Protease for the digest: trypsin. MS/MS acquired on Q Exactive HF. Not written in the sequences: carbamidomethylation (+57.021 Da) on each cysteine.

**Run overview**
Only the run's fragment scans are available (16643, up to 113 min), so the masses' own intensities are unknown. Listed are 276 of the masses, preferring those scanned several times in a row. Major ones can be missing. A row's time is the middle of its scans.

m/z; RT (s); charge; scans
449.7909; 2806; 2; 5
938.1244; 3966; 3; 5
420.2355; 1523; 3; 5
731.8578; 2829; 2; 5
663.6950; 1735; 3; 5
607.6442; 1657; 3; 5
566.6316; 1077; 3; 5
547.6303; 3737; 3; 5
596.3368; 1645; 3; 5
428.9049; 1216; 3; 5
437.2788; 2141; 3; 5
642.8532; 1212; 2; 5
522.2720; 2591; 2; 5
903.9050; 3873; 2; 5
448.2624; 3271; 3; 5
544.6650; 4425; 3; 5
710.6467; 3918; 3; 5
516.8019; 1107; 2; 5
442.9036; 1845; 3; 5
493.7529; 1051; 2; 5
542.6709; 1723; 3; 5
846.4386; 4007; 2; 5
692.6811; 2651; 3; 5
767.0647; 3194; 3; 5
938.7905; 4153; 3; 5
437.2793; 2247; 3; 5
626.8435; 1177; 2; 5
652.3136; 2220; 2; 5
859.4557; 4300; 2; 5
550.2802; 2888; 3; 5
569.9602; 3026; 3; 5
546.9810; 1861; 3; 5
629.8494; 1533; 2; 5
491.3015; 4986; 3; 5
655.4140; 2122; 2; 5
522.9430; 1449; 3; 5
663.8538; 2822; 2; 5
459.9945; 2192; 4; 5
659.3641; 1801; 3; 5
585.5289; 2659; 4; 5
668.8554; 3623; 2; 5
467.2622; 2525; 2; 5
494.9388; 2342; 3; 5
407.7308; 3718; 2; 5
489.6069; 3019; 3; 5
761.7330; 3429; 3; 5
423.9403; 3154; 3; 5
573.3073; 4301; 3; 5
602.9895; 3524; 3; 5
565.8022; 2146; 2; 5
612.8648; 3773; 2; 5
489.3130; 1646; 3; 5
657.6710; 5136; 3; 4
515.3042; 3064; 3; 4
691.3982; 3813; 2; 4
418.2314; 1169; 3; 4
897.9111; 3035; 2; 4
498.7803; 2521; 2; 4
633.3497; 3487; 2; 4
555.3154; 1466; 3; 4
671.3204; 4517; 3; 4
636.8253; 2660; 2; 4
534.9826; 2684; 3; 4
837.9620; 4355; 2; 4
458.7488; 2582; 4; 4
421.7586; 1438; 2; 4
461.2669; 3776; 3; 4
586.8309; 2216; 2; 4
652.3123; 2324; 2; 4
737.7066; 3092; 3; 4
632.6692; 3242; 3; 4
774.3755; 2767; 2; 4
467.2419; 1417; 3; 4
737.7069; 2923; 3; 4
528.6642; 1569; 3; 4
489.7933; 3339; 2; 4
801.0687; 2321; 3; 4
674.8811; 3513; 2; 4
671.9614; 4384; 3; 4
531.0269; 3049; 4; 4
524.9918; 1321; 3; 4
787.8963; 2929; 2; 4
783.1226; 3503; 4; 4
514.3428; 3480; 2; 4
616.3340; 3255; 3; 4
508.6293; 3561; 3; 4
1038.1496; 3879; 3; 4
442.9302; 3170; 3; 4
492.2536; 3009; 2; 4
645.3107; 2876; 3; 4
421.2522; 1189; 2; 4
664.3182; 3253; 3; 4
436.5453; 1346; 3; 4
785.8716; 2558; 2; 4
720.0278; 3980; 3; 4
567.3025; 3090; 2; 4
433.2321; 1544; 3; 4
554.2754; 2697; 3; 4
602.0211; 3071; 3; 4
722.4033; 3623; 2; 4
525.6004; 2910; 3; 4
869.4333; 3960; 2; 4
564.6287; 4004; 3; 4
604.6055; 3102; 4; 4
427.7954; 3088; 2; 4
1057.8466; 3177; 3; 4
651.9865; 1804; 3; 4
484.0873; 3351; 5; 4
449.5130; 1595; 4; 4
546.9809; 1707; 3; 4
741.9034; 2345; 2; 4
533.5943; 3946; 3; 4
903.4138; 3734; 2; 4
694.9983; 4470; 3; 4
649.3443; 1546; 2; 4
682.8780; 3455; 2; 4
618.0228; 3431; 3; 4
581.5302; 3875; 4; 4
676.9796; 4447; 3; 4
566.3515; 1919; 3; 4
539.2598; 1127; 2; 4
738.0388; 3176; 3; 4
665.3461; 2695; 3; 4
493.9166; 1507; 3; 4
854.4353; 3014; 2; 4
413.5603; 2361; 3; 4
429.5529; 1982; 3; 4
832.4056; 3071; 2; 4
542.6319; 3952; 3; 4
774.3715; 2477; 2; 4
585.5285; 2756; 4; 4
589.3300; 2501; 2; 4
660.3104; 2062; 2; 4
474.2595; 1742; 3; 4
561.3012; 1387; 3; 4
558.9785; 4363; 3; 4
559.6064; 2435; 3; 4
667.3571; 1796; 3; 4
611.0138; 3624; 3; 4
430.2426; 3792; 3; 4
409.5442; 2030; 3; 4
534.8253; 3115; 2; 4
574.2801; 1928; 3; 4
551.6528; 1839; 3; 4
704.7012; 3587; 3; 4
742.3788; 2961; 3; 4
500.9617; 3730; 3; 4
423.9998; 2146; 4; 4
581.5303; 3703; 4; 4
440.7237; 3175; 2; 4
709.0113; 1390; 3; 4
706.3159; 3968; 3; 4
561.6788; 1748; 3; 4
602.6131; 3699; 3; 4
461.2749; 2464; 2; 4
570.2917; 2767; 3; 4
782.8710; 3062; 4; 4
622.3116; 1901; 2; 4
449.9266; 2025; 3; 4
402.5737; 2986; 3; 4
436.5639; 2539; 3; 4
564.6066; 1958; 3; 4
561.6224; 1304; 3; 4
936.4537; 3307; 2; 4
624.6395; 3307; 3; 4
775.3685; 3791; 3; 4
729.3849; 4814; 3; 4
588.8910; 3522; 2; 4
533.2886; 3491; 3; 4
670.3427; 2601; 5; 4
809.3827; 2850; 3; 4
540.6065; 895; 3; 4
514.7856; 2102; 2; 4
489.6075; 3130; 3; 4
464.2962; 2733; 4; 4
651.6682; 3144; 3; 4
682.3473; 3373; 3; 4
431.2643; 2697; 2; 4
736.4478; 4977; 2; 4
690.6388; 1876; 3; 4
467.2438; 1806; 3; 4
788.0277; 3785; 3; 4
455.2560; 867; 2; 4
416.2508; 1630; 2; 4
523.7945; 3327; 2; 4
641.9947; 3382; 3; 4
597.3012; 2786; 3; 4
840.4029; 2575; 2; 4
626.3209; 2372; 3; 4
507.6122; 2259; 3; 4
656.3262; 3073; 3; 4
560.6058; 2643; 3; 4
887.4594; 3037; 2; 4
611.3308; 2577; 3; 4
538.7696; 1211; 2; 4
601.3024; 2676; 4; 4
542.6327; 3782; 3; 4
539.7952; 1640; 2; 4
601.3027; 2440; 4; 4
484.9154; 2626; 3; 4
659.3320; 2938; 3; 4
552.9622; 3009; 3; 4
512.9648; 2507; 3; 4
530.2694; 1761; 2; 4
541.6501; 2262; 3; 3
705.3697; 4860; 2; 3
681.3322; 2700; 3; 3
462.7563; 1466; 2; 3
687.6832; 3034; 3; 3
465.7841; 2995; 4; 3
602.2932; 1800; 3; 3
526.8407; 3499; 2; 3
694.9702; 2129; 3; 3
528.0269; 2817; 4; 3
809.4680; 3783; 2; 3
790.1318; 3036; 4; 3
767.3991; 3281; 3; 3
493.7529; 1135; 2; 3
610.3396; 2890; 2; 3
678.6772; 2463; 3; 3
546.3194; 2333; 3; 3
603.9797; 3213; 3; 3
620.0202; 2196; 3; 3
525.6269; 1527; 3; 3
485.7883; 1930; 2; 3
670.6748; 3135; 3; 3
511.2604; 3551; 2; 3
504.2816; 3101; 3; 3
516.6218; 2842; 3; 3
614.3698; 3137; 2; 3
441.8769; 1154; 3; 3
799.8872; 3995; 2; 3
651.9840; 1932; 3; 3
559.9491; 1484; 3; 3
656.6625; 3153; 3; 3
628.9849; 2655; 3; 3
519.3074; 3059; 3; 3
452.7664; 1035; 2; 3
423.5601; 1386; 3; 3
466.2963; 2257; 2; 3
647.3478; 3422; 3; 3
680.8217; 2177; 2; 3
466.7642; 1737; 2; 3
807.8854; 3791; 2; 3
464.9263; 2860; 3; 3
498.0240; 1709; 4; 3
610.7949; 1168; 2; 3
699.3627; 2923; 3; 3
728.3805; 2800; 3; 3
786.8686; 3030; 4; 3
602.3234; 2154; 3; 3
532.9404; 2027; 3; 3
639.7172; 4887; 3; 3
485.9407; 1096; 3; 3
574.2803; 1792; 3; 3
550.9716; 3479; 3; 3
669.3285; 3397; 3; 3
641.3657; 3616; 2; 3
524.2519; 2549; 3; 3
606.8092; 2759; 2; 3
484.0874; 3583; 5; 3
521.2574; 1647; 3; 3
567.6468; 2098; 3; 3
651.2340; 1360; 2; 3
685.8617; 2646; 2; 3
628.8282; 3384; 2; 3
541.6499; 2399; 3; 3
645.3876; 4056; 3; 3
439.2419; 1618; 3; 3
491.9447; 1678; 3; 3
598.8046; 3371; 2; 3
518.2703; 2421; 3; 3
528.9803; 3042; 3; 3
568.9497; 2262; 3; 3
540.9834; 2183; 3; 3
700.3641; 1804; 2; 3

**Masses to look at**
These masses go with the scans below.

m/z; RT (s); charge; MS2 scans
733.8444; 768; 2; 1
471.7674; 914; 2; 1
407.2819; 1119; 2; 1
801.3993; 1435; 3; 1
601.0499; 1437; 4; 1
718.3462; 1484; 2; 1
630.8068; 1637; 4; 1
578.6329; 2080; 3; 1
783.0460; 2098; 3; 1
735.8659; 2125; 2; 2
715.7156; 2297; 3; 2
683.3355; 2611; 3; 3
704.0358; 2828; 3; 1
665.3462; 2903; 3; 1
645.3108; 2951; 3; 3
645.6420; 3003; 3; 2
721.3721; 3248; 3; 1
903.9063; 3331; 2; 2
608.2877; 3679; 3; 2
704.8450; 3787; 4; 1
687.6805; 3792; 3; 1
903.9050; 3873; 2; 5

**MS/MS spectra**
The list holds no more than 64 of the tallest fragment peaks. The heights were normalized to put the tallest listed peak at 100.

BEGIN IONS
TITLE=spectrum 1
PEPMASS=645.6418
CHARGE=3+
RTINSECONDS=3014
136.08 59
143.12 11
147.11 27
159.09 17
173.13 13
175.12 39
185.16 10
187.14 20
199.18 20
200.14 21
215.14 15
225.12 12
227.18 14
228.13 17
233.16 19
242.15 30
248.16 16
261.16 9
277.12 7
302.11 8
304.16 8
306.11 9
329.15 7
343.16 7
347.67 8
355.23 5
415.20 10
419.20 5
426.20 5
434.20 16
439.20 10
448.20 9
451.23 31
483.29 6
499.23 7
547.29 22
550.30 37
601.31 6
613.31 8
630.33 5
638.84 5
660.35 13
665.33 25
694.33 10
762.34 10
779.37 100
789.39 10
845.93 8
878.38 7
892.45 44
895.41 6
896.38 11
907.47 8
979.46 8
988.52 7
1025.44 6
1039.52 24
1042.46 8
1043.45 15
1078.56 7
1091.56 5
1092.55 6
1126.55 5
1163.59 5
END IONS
Hits:
1. KSM[+15.9949]N[+0.9840]IMSSFVNDLFER (55%)
2. KSMNIM[+15.9949]SSFVNDLFER with an M+1 precursor (10%)
3. KSM[+15.9949]NIMSSFVNDLFER with an M+1 precursor (5%)
Assignments for the leading candidate: {"y1": 175.12, "y2": 304.16, "y3": 451.23, "y7": 892.45, "y8": 1039.52, "y9": 1126.55, "b8": 896.38, "b9": 1043.45, "y3-NH3": 434.20, "y4-NH3": 547.29, "b8-H2O": 878.38, "b9-CH4SO": 979.46, "b9-H2O": 1025.44, "internal-MSS": 306.11, "internal-VND": 329.15, "internal-NDL": 343.16, "internal-IMSS": 419.20}

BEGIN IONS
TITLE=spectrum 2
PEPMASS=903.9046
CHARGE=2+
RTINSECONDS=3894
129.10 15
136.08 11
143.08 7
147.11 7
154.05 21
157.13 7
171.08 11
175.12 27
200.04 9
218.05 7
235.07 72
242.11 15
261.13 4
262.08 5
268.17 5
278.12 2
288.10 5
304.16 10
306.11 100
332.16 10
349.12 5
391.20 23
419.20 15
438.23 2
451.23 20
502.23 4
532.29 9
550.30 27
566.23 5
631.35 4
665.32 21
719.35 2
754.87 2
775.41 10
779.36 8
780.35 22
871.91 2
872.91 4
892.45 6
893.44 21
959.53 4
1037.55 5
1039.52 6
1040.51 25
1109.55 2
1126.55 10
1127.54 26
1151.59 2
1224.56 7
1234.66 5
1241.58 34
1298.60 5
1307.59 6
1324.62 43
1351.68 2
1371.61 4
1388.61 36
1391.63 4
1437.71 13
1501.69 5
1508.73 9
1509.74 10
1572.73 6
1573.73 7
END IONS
Hits:
1. SM[+15.9949]NIMSSFVN[+0.9840]DLFER (90%)
Assignments: {"y1": 175.12, "y2": 304.16, "y3": 451.23, "y7": 893.44, "y8": 1040.51, "y9": 1127.54, "y13": 1572.73, "b2": 235.07, "b3": 349.12, "b2-CH4SO": 171.08, "precursor-CH4SO 2+": 871.91, "internal-MSS-H2O": 288.10, "internal-MSS": 306.11, "internal-IMS": 332.16, "internal-IMSS": 419.20, "y13 13C": 1573.73}

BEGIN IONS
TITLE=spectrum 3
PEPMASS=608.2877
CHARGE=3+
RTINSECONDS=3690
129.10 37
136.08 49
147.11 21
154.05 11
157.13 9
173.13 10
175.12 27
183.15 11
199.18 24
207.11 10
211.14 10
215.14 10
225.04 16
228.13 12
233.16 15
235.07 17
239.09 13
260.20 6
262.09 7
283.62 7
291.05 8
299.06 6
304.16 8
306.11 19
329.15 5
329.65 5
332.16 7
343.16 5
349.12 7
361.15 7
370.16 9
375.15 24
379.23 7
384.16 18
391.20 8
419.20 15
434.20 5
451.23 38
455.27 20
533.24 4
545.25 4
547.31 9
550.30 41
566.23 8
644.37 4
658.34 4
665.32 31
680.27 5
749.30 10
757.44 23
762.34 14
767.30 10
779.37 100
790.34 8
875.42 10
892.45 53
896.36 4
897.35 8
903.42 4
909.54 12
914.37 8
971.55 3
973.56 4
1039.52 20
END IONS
Hits:
1. SMSIM[+15.9949]NSFINDIFER with an M+3 precursor (95%)
Assignments: {"y1": 175.12, "y2": 304.16, "y3": 451.23, "b3": 306.11, "b4": 419.20, "b5": 566.23, "b6": 680.27, "b7": 767.30, "b8": 914.37, "y3-NH3": 434.20, "b7-H2O": 749.30, "b8-H2O": 896.36, "b8-NH3": 897.35, "a4": 391.20}

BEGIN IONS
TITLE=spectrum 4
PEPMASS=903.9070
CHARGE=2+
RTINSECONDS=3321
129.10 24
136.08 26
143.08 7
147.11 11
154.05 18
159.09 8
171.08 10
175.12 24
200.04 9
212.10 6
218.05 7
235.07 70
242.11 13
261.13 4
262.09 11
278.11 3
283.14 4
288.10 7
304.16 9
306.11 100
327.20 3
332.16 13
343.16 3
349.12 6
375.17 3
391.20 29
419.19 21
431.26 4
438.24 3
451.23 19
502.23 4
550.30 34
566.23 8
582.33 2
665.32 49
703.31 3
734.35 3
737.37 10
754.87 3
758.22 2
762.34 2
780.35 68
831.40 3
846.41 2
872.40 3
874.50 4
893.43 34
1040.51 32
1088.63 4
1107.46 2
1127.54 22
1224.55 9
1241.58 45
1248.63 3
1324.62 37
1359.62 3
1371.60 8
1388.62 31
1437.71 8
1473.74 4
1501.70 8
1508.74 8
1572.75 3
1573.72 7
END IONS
The same precursor as scan 2, but 10 min earlier. Recurring here: that scan's b3, y1, y2, y3, y7, y8, y9 and y13.
Hits:
1. SM[+15.9949]NIMSSFVN[+0.9840]DLFER (95%)
Assignments: {"y1": 175.12, "y2": 304.16, "y3": 451.23, "y7": 893.43, "y8": 1040.51, "y9": 1127.54, "y13": 1572.75, "b2": 235.07, "b3": 349.12, "b2-CH4SO": 171.08, "b7-CH4SO": 703.31, "internal-MSS-H2O": 288.10, "internal-MSS": 306.11, "internal-IMS": 332.16, "internal-M[+15.9949]NI": 375.17, "internal-IMSS": 419.19}

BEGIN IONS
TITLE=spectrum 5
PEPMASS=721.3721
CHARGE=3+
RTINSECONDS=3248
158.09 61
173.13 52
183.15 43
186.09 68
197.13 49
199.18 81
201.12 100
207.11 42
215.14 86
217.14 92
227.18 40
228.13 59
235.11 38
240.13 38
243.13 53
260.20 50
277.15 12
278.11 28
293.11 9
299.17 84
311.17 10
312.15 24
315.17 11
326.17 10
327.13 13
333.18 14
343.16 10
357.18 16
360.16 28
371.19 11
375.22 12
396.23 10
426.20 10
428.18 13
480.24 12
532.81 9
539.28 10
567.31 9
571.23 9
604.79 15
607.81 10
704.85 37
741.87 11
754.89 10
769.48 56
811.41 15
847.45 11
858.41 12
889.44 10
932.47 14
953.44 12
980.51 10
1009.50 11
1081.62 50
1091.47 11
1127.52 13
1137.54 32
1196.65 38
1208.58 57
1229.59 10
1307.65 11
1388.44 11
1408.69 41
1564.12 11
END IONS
Hits:
1. NALLENVTVAEDGKIDFADK (90%)
Assignments: {"y3": 333.18, "y4": 480.24, "y10": 1137.54, "y11": 1208.58, "y11 2+": 604.79, "y12": 1307.65, "y13": 1408.69, "y13 2+": 704.85, "y15 2+": 811.41, "y17 2+": 932.47, "b2": 186.09, "b3": 299.17, "y3-H2O": 315.17, "y18-NH3 2+": 980.51, "a2": 158.09, "internal-ENV": 343.16, "internal-LEN": 357.18}

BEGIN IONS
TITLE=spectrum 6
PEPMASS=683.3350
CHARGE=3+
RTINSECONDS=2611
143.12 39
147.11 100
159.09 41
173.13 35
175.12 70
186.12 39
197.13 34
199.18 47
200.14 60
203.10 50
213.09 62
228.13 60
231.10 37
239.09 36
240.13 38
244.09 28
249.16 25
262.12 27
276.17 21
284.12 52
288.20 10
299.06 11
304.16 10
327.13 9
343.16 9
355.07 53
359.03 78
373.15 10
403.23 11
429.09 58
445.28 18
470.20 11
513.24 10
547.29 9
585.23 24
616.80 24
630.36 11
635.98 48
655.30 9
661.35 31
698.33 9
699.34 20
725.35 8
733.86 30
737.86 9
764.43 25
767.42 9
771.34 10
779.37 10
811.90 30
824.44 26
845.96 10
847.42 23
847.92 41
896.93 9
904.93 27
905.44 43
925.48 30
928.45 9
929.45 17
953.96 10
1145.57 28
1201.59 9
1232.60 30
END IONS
Hits: unknown

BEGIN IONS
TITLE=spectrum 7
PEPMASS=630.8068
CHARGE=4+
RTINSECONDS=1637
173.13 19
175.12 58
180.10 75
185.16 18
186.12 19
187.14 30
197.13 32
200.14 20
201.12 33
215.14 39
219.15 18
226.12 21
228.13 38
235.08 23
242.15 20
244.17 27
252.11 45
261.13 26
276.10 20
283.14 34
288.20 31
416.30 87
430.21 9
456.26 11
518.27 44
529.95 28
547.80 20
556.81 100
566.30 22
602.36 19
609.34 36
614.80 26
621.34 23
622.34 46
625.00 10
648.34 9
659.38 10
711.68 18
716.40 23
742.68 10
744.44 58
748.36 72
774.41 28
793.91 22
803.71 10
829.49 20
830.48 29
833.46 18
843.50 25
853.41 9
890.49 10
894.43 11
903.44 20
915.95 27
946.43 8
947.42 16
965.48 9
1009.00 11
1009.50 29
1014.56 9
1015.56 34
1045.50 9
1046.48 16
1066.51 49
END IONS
Hits:
1. IM[+15.9949]QDSVEDYKTKYEDEINKR (99%)
Assignments: {"y1": 175.12, "y5": 659.38, "y6": 774.41, "y7": 903.44, "y8": 1066.51, "y10 2+": 648.34, "y12 2+": 793.91, "y14 2+": 915.95, "y15 2+": 965.48, "y16 2+": 1009.00, "b2": 261.13, "b2-CH4SO": 197.13, "precursor-CH4SO 4+": 614.80}

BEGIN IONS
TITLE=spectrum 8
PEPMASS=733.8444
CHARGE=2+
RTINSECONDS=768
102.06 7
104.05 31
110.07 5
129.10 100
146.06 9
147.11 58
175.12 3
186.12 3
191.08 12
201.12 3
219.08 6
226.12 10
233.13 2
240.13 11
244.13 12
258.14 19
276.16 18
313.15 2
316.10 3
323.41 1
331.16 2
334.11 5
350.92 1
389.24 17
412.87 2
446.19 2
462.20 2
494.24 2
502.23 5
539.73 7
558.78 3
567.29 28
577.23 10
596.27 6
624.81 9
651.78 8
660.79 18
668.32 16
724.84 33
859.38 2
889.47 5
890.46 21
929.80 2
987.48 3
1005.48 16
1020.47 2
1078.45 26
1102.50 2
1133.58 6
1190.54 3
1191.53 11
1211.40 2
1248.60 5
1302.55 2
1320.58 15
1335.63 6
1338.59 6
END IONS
Hits:
1. MSDKDTREDIQ[+0.9840]K (99%)
Assignments: {"y1": 147.11, "y2": 276.16, "y3": 389.24, "y7": 890.46, "y8": 1005.48, "y9": 1133.58, "y9 2+": 567.29, "y10": 1248.60, "y10 2+": 624.81, "y11": 1335.63, "y11 2+": 668.32, "b2": 219.08, "b3": 334.11, "b4": 462.20, "b5": 577.23, "b9": 1078.45, "b9 2+": 539.73, "b10": 1191.53, "b10 2+": 596.27, "b11": 1320.58, "b11 2+": 660.79, "y1-H2O": 129.10, "y2-H2O": 258.14, "y8-H2O": 987.48, "y8-H2O 2+": 494.24, "y9-NH3 2+": 558.78, "b3-H2O": 316.10, "b11-H2O 2+": 651.78, "a2": 191.08, "precursor-H2O 2+": 724.84, "internal-DK": 244.13, "internal-SDK-H2O": 313.15, "internal-SDK": 331.16, "internal-SDKD": 446.19, "internal-DTRE": 502.23, "immonium E": 102.06, "immonium M": 104.05}

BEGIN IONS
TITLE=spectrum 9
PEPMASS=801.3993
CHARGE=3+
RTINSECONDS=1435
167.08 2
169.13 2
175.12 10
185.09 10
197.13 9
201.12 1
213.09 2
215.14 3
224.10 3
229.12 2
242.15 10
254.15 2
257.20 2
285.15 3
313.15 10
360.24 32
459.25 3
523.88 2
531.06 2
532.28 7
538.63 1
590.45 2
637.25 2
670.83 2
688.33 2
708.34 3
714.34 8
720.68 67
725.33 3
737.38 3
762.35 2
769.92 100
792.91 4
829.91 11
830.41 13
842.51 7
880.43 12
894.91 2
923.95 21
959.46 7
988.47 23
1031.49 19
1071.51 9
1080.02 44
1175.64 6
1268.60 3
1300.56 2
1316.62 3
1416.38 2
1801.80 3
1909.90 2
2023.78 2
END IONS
Hits:
1. AAVPSGASTGENEALELRDGDKGR with an M+2 precursor (90%)
Assignments: {"y1": 175.12, "y3": 360.24, "y5": 532.28, "y15 2+": 829.91, "y16 2+": 880.43, "y17 2+": 923.95, "y18 2+": 959.46, "y20 2+": 1031.49, "y21 2+": 1080.02, "b3": 242.15, "y21-NH3 2+": 1071.51, "internal-PSGA": 313.15, "y15 2+ 13C": 830.41}

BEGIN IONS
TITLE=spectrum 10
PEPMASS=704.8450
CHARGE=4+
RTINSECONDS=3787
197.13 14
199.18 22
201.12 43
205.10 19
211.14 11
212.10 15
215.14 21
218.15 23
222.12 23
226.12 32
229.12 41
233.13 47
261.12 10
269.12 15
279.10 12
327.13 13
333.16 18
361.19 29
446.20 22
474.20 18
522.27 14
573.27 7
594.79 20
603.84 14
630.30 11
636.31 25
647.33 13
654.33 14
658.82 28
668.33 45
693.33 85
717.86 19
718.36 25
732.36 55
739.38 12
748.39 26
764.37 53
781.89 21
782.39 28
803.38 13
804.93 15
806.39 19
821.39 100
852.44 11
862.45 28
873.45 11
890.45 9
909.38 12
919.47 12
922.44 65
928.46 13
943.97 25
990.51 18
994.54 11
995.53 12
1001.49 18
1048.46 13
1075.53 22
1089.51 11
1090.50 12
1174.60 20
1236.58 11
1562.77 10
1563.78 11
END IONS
Hits:
1. SGPYGQIFRPDNFVFGQSGAGNNWAK with an M+2 precursor (55%)
Assignments: {"y2": 218.15, "y11": 1089.51, "y12": 1236.58, "y13 2+": 668.33, "y2-NH3": 201.12, "y11 13C": 1090.50}

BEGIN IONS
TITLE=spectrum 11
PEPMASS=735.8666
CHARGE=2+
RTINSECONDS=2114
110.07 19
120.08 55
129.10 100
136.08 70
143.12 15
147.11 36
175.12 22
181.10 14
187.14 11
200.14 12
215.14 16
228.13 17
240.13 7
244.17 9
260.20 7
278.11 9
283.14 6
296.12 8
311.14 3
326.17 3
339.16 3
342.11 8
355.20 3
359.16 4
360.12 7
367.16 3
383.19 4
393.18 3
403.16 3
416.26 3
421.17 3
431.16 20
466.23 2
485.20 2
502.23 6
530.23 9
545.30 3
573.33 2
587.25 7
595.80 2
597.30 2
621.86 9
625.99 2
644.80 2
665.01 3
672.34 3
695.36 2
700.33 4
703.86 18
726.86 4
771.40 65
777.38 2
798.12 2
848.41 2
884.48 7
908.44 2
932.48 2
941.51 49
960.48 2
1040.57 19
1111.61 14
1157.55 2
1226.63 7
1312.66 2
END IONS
Hits:
1. M[+15.9949]PN[+0.9840]AVGIPEEQLR (99%)
Assignments: {"y1": 175.12, "y3": 416.26, "y4": 545.30, "y6": 771.40, "y7": 884.48, "y8": 941.51, "y9": 1040.57, "y10": 1111.61, "y11": 1226.63, "b3": 360.12, "b4": 431.16, "b5": 530.23, "b6": 587.25, "b7": 700.33, "b2-CH4SO": 181.10, "b3-CH4SO": 296.12, "b3-H2O": 342.11, "b4-CH4SO": 367.16, "b5-CH4SO": 466.23, "a4": 403.16, "a5": 502.23, "a7": 672.34, "precursor-CH4SO 2+": 703.86, "precursor-H2O 2+": 726.86, "internal-AVG": 228.13, "internal-PN[+0.9840]AV": 383.19}

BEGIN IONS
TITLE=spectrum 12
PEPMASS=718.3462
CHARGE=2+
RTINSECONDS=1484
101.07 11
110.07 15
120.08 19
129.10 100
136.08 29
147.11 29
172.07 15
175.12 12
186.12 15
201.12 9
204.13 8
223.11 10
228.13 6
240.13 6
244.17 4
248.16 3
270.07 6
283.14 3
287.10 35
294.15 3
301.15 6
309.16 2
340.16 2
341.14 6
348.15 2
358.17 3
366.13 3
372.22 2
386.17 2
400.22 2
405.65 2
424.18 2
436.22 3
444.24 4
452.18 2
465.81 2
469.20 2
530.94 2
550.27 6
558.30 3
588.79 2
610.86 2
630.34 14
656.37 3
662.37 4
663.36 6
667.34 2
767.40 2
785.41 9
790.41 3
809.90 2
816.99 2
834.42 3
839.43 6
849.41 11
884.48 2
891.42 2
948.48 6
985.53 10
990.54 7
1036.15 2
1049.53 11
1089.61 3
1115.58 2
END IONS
Hits:
1. GNDVTVEGINAAM[+15.9949]K with an M+1 precursor (99%)
Assignments: {"y1": 147.11, "y2": 294.15, "y4": 436.22, "y5": 550.27, "y8": 849.41, "y9": 948.48, "y10": 1049.53, "b2": 172.07, "b3": 287.10, "b4": 386.17, "y1-H2O": 129.10, "y3-NH3": 348.15, "y4-CH4SO": 372.22, "y7-CH4SO": 656.37, "y8-CH4SO": 785.41, "y9-CH4SO": 884.48, "y10-CH4SO": 985.53, "b3-NH3": 270.07, "b5-H2O": 469.20, "a4": 358.17}

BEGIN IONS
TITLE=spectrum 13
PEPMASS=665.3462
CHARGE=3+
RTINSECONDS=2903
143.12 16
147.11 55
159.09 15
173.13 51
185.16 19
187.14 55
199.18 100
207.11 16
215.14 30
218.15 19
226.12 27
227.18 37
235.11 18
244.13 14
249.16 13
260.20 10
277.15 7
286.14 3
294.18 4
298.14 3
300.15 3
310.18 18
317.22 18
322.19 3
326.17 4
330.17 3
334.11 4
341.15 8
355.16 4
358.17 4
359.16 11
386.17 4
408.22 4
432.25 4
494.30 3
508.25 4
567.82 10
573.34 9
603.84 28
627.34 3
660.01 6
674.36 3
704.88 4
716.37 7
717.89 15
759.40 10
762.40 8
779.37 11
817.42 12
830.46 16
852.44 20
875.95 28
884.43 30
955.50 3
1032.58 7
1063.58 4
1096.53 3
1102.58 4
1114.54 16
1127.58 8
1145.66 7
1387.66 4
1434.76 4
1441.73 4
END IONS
Hits:
1. LIADM[+15.9949]SSDIFSRPIDVAK (99%)
Assignments: {"y1": 147.11, "y2": 218.15, "y3": 317.22, "y4": 432.25, "y9": 1032.58, "y10": 1145.66, "y10 2+": 573.34, "y12 2+": 674.36, "y13": 1434.76, "y13 2+": 717.89, "y16 2+": 884.43, "b2": 227.18, "y16-CH4SO 2+": 852.44, "a2": 199.18, "internal-DVA": 286.14, "internal-IAD": 300.15, "internal-PID": 326.17, "internal-ADM[+15.9949]": 334.11}

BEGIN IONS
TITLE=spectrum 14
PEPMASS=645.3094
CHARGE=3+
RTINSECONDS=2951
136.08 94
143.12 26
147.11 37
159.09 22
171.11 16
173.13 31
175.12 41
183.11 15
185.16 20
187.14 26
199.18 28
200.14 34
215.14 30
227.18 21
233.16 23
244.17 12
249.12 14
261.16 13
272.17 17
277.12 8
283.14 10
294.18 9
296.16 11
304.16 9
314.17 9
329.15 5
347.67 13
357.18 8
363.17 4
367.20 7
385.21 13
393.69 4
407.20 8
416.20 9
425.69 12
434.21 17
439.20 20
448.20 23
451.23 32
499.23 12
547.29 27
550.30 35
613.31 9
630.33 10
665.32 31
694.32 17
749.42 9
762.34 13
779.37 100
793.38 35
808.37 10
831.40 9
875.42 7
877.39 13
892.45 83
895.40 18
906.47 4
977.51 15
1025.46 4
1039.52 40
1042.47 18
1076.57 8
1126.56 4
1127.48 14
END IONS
Compared with scan 4, this peptide measures about 127.11 Da heavier. Recurring here: scan 4's y1, y2 and y3.
Hits:
1. KSM[+15.9949]NIMSSFVNDLFER (70%)
2. KSMNIM[+15.9949]SSFVNDLFER (25%)
Positional isomers that this scan does not fully resolve.
Assignments for the leading candidate: {"y1": 175.12, "y2": 304.16, "y3": 451.23, "y6": 793.38, "y7": 892.45, "y8": 1039.52, "y9": 1126.56, "b3": 363.17, "b7": 808.37, "b8": 895.40, "b8 2+": 448.20, "b9": 1042.47, "y3-NH3": 434.21, "y4-NH3": 547.29, "y7-NH3": 875.42, "b8-CH4SO": 831.40, "b8-H2O": 877.39, "b8-H2O 2+": 439.20, "internal-VND": 329.15}

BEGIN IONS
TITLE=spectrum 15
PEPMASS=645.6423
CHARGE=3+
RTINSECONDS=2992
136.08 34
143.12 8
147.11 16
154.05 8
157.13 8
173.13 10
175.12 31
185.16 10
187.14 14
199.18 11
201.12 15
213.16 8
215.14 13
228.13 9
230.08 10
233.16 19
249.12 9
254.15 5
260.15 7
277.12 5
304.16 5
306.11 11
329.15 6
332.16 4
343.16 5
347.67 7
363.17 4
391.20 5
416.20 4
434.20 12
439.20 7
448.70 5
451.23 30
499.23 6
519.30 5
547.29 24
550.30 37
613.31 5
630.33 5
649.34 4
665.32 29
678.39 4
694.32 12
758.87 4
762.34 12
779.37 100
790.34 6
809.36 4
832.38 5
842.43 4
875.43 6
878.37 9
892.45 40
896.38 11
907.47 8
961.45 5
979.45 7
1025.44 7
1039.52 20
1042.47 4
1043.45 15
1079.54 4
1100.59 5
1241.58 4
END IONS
Relative to scan 4, the neutral mass is about 128.11 Da heavier. Recurring here: scan 4's y1, y2 and y3.
Hits:
1. KSM[+15.9949]N[+0.9840]IMSSFVNDLFER (65%)
2. KSMN[+0.9840]IM[+15.9949]SSFVNDLFER (20%)
Positional isomers that this scan does not fully resolve.
Assignments for the leading candidate: {"y1": 175.12, "y2": 304.16, "y3": 451.23, "y7": 892.45, "y8": 1039.52, "b3": 363.17, "b7": 809.36, "b8": 896.38, "b8 2+": 448.70, "b9": 1043.45, "y3-NH3": 434.20, "y4-NH3": 547.29, "y7-NH3": 875.43, "b8-CH4SO": 832.38, "b8-H2O": 878.37, "b9-CH4SO": 979.45, "b9-H2O": 1025.44, "internal-MSS": 306.11, "internal-VND": 329.15, "internal-IMS": 332.16, "internal-NDL": 343.16}

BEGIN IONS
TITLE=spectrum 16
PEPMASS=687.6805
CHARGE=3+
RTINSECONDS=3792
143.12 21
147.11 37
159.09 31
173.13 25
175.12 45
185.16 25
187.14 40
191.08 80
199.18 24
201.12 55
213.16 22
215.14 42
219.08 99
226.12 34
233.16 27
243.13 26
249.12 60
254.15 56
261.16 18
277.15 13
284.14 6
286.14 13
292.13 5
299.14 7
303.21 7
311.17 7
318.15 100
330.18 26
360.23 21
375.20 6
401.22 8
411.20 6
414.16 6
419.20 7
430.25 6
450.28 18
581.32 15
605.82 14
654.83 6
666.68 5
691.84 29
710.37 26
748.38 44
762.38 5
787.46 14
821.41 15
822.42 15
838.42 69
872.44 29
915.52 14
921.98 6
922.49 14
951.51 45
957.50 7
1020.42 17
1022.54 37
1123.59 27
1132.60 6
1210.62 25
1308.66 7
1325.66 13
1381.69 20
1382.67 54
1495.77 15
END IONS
Hits:
1. M[+15.9949]AVTFIGN[+0.9840]STAIQEMFKR (98%)
Assignments: {"y1": 175.12, "y2": 303.21, "y3": 450.28, "y4": 581.32, "y5": 710.37, "y6": 838.42, "y7": 951.51, "y8": 1022.54, "y9": 1123.59, "y10": 1210.62, "y10 2+": 605.82, "y11": 1325.66, "y12": 1382.67, "y12 2+": 691.84, "y13": 1495.77, "y13 2+": 748.38, "y15 2+": 872.44, "y16 2+": 921.98, "y17 2+": 957.50, "b2": 219.08, "b3": 318.15, "b4": 419.20, "y6-NH3 2+": 411.20, "b3-CH4SO": 254.15, "a2": 191.08, "internal-VT-CO": 173.13, "internal-VT": 201.12, "internal-FI-CO": 233.16, "internal-TF": 249.12, "internal-FI": 261.16, "internal-IGN[+0.9840]": 286.14}

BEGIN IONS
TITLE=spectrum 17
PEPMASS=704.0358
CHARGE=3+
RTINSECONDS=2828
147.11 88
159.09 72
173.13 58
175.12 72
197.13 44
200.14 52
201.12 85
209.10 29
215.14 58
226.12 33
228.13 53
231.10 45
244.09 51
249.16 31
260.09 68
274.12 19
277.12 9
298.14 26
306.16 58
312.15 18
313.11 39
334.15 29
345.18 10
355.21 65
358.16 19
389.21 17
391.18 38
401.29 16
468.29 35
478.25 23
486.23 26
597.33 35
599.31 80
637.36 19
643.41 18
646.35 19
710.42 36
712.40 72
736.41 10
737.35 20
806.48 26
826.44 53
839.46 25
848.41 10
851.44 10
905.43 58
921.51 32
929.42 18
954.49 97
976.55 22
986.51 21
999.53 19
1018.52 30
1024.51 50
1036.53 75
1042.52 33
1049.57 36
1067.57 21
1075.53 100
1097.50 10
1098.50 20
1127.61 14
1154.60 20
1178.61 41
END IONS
Hits: no reliable match

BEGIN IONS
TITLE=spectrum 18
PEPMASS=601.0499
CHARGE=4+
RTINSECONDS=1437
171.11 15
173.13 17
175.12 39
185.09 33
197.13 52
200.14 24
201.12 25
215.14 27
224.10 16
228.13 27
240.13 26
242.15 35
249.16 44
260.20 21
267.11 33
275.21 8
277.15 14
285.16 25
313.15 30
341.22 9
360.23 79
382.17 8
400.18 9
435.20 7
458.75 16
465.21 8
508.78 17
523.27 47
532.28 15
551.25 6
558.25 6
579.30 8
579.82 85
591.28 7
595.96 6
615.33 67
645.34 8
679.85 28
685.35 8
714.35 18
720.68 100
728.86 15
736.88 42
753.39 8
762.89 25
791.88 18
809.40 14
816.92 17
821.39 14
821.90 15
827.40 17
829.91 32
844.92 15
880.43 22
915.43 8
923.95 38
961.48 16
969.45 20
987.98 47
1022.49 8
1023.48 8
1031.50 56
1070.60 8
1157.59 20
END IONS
Hits:
1. AAVPSGASTGENEALELRDGDKGR with an M+1 precursor (99%)
Assignments: {"y1": 175.12, "y3": 360.23, "y5": 532.28, "y8 2+": 458.75, "y9 2+": 523.27, "y10 2+": 579.82, "y11 2+": 615.33, "y12 2+": 679.85, "y13 2+": 736.88, "y15 2+": 829.91, "y16 2+": 880.43, "y17 2+": 923.95, "y19 2+": 987.98, "y20 2+": 1031.50, "b3": 242.15, "y15-NH3 2+": 821.39, "y17-NH3 2+": 915.43, "y20-H2O 2+": 1022.49, "internal-AV": 171.11, "internal-PS": 185.09, "internal-VP": 197.13, "internal-PSGA": 313.15, "internal-PSGAS": 400.18, "y15-NH3 2+ 13C": 821.90}

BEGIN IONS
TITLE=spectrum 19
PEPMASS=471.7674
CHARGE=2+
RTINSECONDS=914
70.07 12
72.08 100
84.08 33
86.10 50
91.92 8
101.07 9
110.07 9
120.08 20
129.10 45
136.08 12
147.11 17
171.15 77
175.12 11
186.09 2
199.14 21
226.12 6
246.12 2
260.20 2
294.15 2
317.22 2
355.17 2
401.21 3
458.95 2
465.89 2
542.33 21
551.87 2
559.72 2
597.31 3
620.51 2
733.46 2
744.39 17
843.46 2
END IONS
Hits:
1. VVSDPQGIK (99%)
Assignments: {"y1": 147.11, "y2": 260.20, "y3": 317.22, "y5": 542.33, "y7": 744.39, "y8": 843.46, "b2": 199.14, "y1-H2O": 129.10, "a2": 171.15, "internal-QG": 186.09, "internal-PQ": 226.12, "immonium P": 70.07, "immonium V": 72.08, "immonium K-NH3": 84.08, "immonium L/I": 86.10, "immonium Q": 101.07}

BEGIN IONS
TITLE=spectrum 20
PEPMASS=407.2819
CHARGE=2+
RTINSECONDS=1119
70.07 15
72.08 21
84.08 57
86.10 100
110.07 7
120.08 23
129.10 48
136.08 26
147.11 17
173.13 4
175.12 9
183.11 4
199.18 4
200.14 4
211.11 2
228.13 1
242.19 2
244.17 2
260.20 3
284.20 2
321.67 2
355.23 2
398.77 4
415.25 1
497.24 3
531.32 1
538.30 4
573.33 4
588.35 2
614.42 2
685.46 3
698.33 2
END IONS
Hits:
1. KAVLAALK (35%)
2. KALLQLK (25%)
More than one peptide fits the precursor and some of the fragments.
Assignments for the leading candidate: {"y1": 147.11, "y2": 260.20, "y6": 614.42, "y7": 685.46, "b2": 200.14, "y1-H2O": 129.10, "y2-H2O": 242.19, "b2-NH3": 183.11, "precursor-NH3 2+": 398.77, "internal-AVL": 284.20, "internal-AVLA": 355.23, "immonium V": 72.08, "immonium K-NH3": 84.08, "immonium L/I": 86.10}

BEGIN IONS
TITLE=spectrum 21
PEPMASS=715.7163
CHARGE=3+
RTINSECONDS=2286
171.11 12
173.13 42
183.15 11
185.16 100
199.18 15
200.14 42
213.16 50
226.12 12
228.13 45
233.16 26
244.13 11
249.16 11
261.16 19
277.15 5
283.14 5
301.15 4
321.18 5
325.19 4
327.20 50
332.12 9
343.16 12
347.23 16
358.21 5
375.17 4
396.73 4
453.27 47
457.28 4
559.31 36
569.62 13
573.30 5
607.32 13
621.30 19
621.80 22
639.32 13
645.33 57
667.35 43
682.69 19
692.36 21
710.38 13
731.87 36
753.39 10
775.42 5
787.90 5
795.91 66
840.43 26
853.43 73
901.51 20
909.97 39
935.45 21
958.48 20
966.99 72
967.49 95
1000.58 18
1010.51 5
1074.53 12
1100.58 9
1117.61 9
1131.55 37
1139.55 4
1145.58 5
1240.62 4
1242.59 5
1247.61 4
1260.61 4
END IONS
Hits:
1. VINLDKESEPDIYNAIRR (99%)
Assignments: {"y6 2+": 396.73, "y7 2+": 453.27, "y9": 1117.61, "y9 2+": 559.31, "y11 2+": 667.35, "y12 2+": 731.87, "y13 2+": 795.91, "y14 2+": 853.43, "y15 2+": 909.97, "y16 2+": 966.99, "y17 3+": 682.69, "b2": 213.16, "b3": 327.20, "y6-NH3": 775.42, "y9-NH3": 1100.58, "y16-NH3 2+": 958.48, "b9-H2O": 1010.51, "a2": 185.16, "internal-IN-CO": 200.14, "internal-IN": 228.13, "internal-DK": 244.13, "internal-IY-CO": 249.16, "internal-IY": 277.15, "internal-NLD": 343.16, "y16 2+ 13C": 967.49}

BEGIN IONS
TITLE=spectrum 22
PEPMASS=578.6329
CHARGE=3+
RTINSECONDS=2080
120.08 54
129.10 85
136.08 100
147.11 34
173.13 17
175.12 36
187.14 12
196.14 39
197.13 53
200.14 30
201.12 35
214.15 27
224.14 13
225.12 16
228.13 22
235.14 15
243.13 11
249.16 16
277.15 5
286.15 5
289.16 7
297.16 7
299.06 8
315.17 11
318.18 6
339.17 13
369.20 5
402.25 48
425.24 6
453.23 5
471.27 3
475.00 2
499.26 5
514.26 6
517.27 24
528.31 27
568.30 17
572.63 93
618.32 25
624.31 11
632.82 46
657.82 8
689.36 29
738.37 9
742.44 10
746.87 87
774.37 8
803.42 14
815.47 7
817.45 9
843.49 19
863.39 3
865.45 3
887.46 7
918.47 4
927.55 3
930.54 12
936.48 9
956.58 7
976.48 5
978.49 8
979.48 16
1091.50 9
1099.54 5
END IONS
Hits:
1. QLDIERPTYTN[+0.9840]LNR (99%)
Assignments: {"y1": 175.12, "y2": 289.16, "y3": 402.25, "y4": 517.27, "y5": 618.32, "y8": 979.48, "y9 2+": 568.30, "y10 2+": 632.82, "y11 2+": 689.36, "y12 2+": 746.87, "y13 2+": 803.42, "y4-H2O": 499.26, "y10-NH3 2+": 624.31, "b2-H2O": 224.14, "b2-NH3": 225.12, "b3-H2O": 339.17, "b4-NH3": 453.23, "b6-NH3": 738.37, "b6-H2O 2+": 369.20, "b8-NH3": 936.48, "b9-NH3": 1099.54, "b11-H2O 2+": 657.82, "a2": 214.15, "precursor-H2O 3+": 572.63, "internal-LN-CO": 200.14, "internal-LN": 228.13, "internal-IE": 243.13, "internal-ER": 286.15, "internal-DIER": 514.26, "immonium Y": 136.08}

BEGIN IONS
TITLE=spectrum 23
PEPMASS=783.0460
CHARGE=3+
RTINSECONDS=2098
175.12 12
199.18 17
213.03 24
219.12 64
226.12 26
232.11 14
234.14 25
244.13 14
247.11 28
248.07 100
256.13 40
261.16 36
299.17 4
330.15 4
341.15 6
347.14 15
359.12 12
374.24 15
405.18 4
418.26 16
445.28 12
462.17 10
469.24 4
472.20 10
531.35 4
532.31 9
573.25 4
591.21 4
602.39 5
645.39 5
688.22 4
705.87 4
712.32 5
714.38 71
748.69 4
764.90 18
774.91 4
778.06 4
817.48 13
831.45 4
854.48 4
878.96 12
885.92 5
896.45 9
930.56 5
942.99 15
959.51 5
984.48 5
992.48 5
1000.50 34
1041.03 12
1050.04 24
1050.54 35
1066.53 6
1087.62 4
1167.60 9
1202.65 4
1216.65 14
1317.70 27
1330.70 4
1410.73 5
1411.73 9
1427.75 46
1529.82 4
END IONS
Hits:
1. SCVDENLTPQDKQDALSALNK with an M+1 precursor (99%)
Assignments: {"y2": 261.16, "y3": 374.24, "y4": 445.28, "y5": 532.31, "y6": 645.39, "y8": 831.45, "y9": 959.51, "y10": 1087.62, "y11": 1202.65, "y12": 1330.70, "y13": 1427.75, "y13 2+": 714.38, "y14 2+": 764.90, "y17 2+": 942.99, "y18 2+": 1000.50, "y19 2+": 1050.04, "b2": 248.07, "b3": 347.14, "b4": 462.17, "b5": 591.21, "y2-NH3": 244.13, "y13-NH3": 1410.73, "y13-NH3 2+": 705.87, "y19-H2O 2+": 1041.03, "b6-NH3": 688.22, "internal-PQ": 226.12, "internal-ALN": 299.17, "internal-PQD": 341.15, "internal-DEN": 359.12, "internal-PQDK": 469.24, "internal-DENL": 472.20, "internal-PQDKQD": 712.32, "y19 2+ 13C": 1050.54, "y13-NH3 13C": 1411.73}

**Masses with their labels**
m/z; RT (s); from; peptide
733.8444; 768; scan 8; MSDKDTREDIQ[+0.9840]K
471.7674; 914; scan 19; VVSDPQGIK
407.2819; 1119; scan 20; KAVLAALK (only a guess)
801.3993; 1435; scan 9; AAVPSGASTGENEALELRDGDKGR with an M+2 precursor
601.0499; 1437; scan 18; AAVPSGASTGENEALELRDGDKGR with an M+1 precursor
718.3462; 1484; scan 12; GNDVTVEGINAAM[+15.9949]K with an M+1 precursor
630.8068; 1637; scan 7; IM[+15.9949]QDSVEDYKTKYEDEINKR
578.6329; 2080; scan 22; QLDIERPTYTN[+0.9840]LNR
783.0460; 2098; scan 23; SCVDENLTPQDKQDALSALNK with an M+1 precursor
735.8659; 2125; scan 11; M[+15.9949]PN[+0.9840]AVGIPEEQLR
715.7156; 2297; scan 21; VINLDKESEPDIYNAIRR
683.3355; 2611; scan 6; unassigned
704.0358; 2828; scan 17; unassigned
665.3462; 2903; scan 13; LIADM[+15.9949]SSDIFSRPIDVAK
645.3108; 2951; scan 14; KSM[+15.9949]NIMSSFVNDLFER (site uncertain)
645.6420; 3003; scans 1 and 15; KSM[+15.9949]N[+0.9840]IMSSFVNDLFER (site uncertain)
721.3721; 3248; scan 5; NALLENVTVAEDGKIDFADK
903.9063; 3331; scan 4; SM[+15.9949]NIMSSFVN[+0.9840]DLFER
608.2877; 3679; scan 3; SMSIM[+15.9949]NSFINDIFER with an M+3 precursor
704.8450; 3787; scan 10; SGPYGQIFRPDNFVFGQSGAGNNWAK with an M+2 precursor (uncertain)
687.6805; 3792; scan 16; M[+15.9949]AVTFIGN[+0.9840]STAIQEMFKR
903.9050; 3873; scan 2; SM[+15.9949]NIMSSFVN[+0.9840]DLFER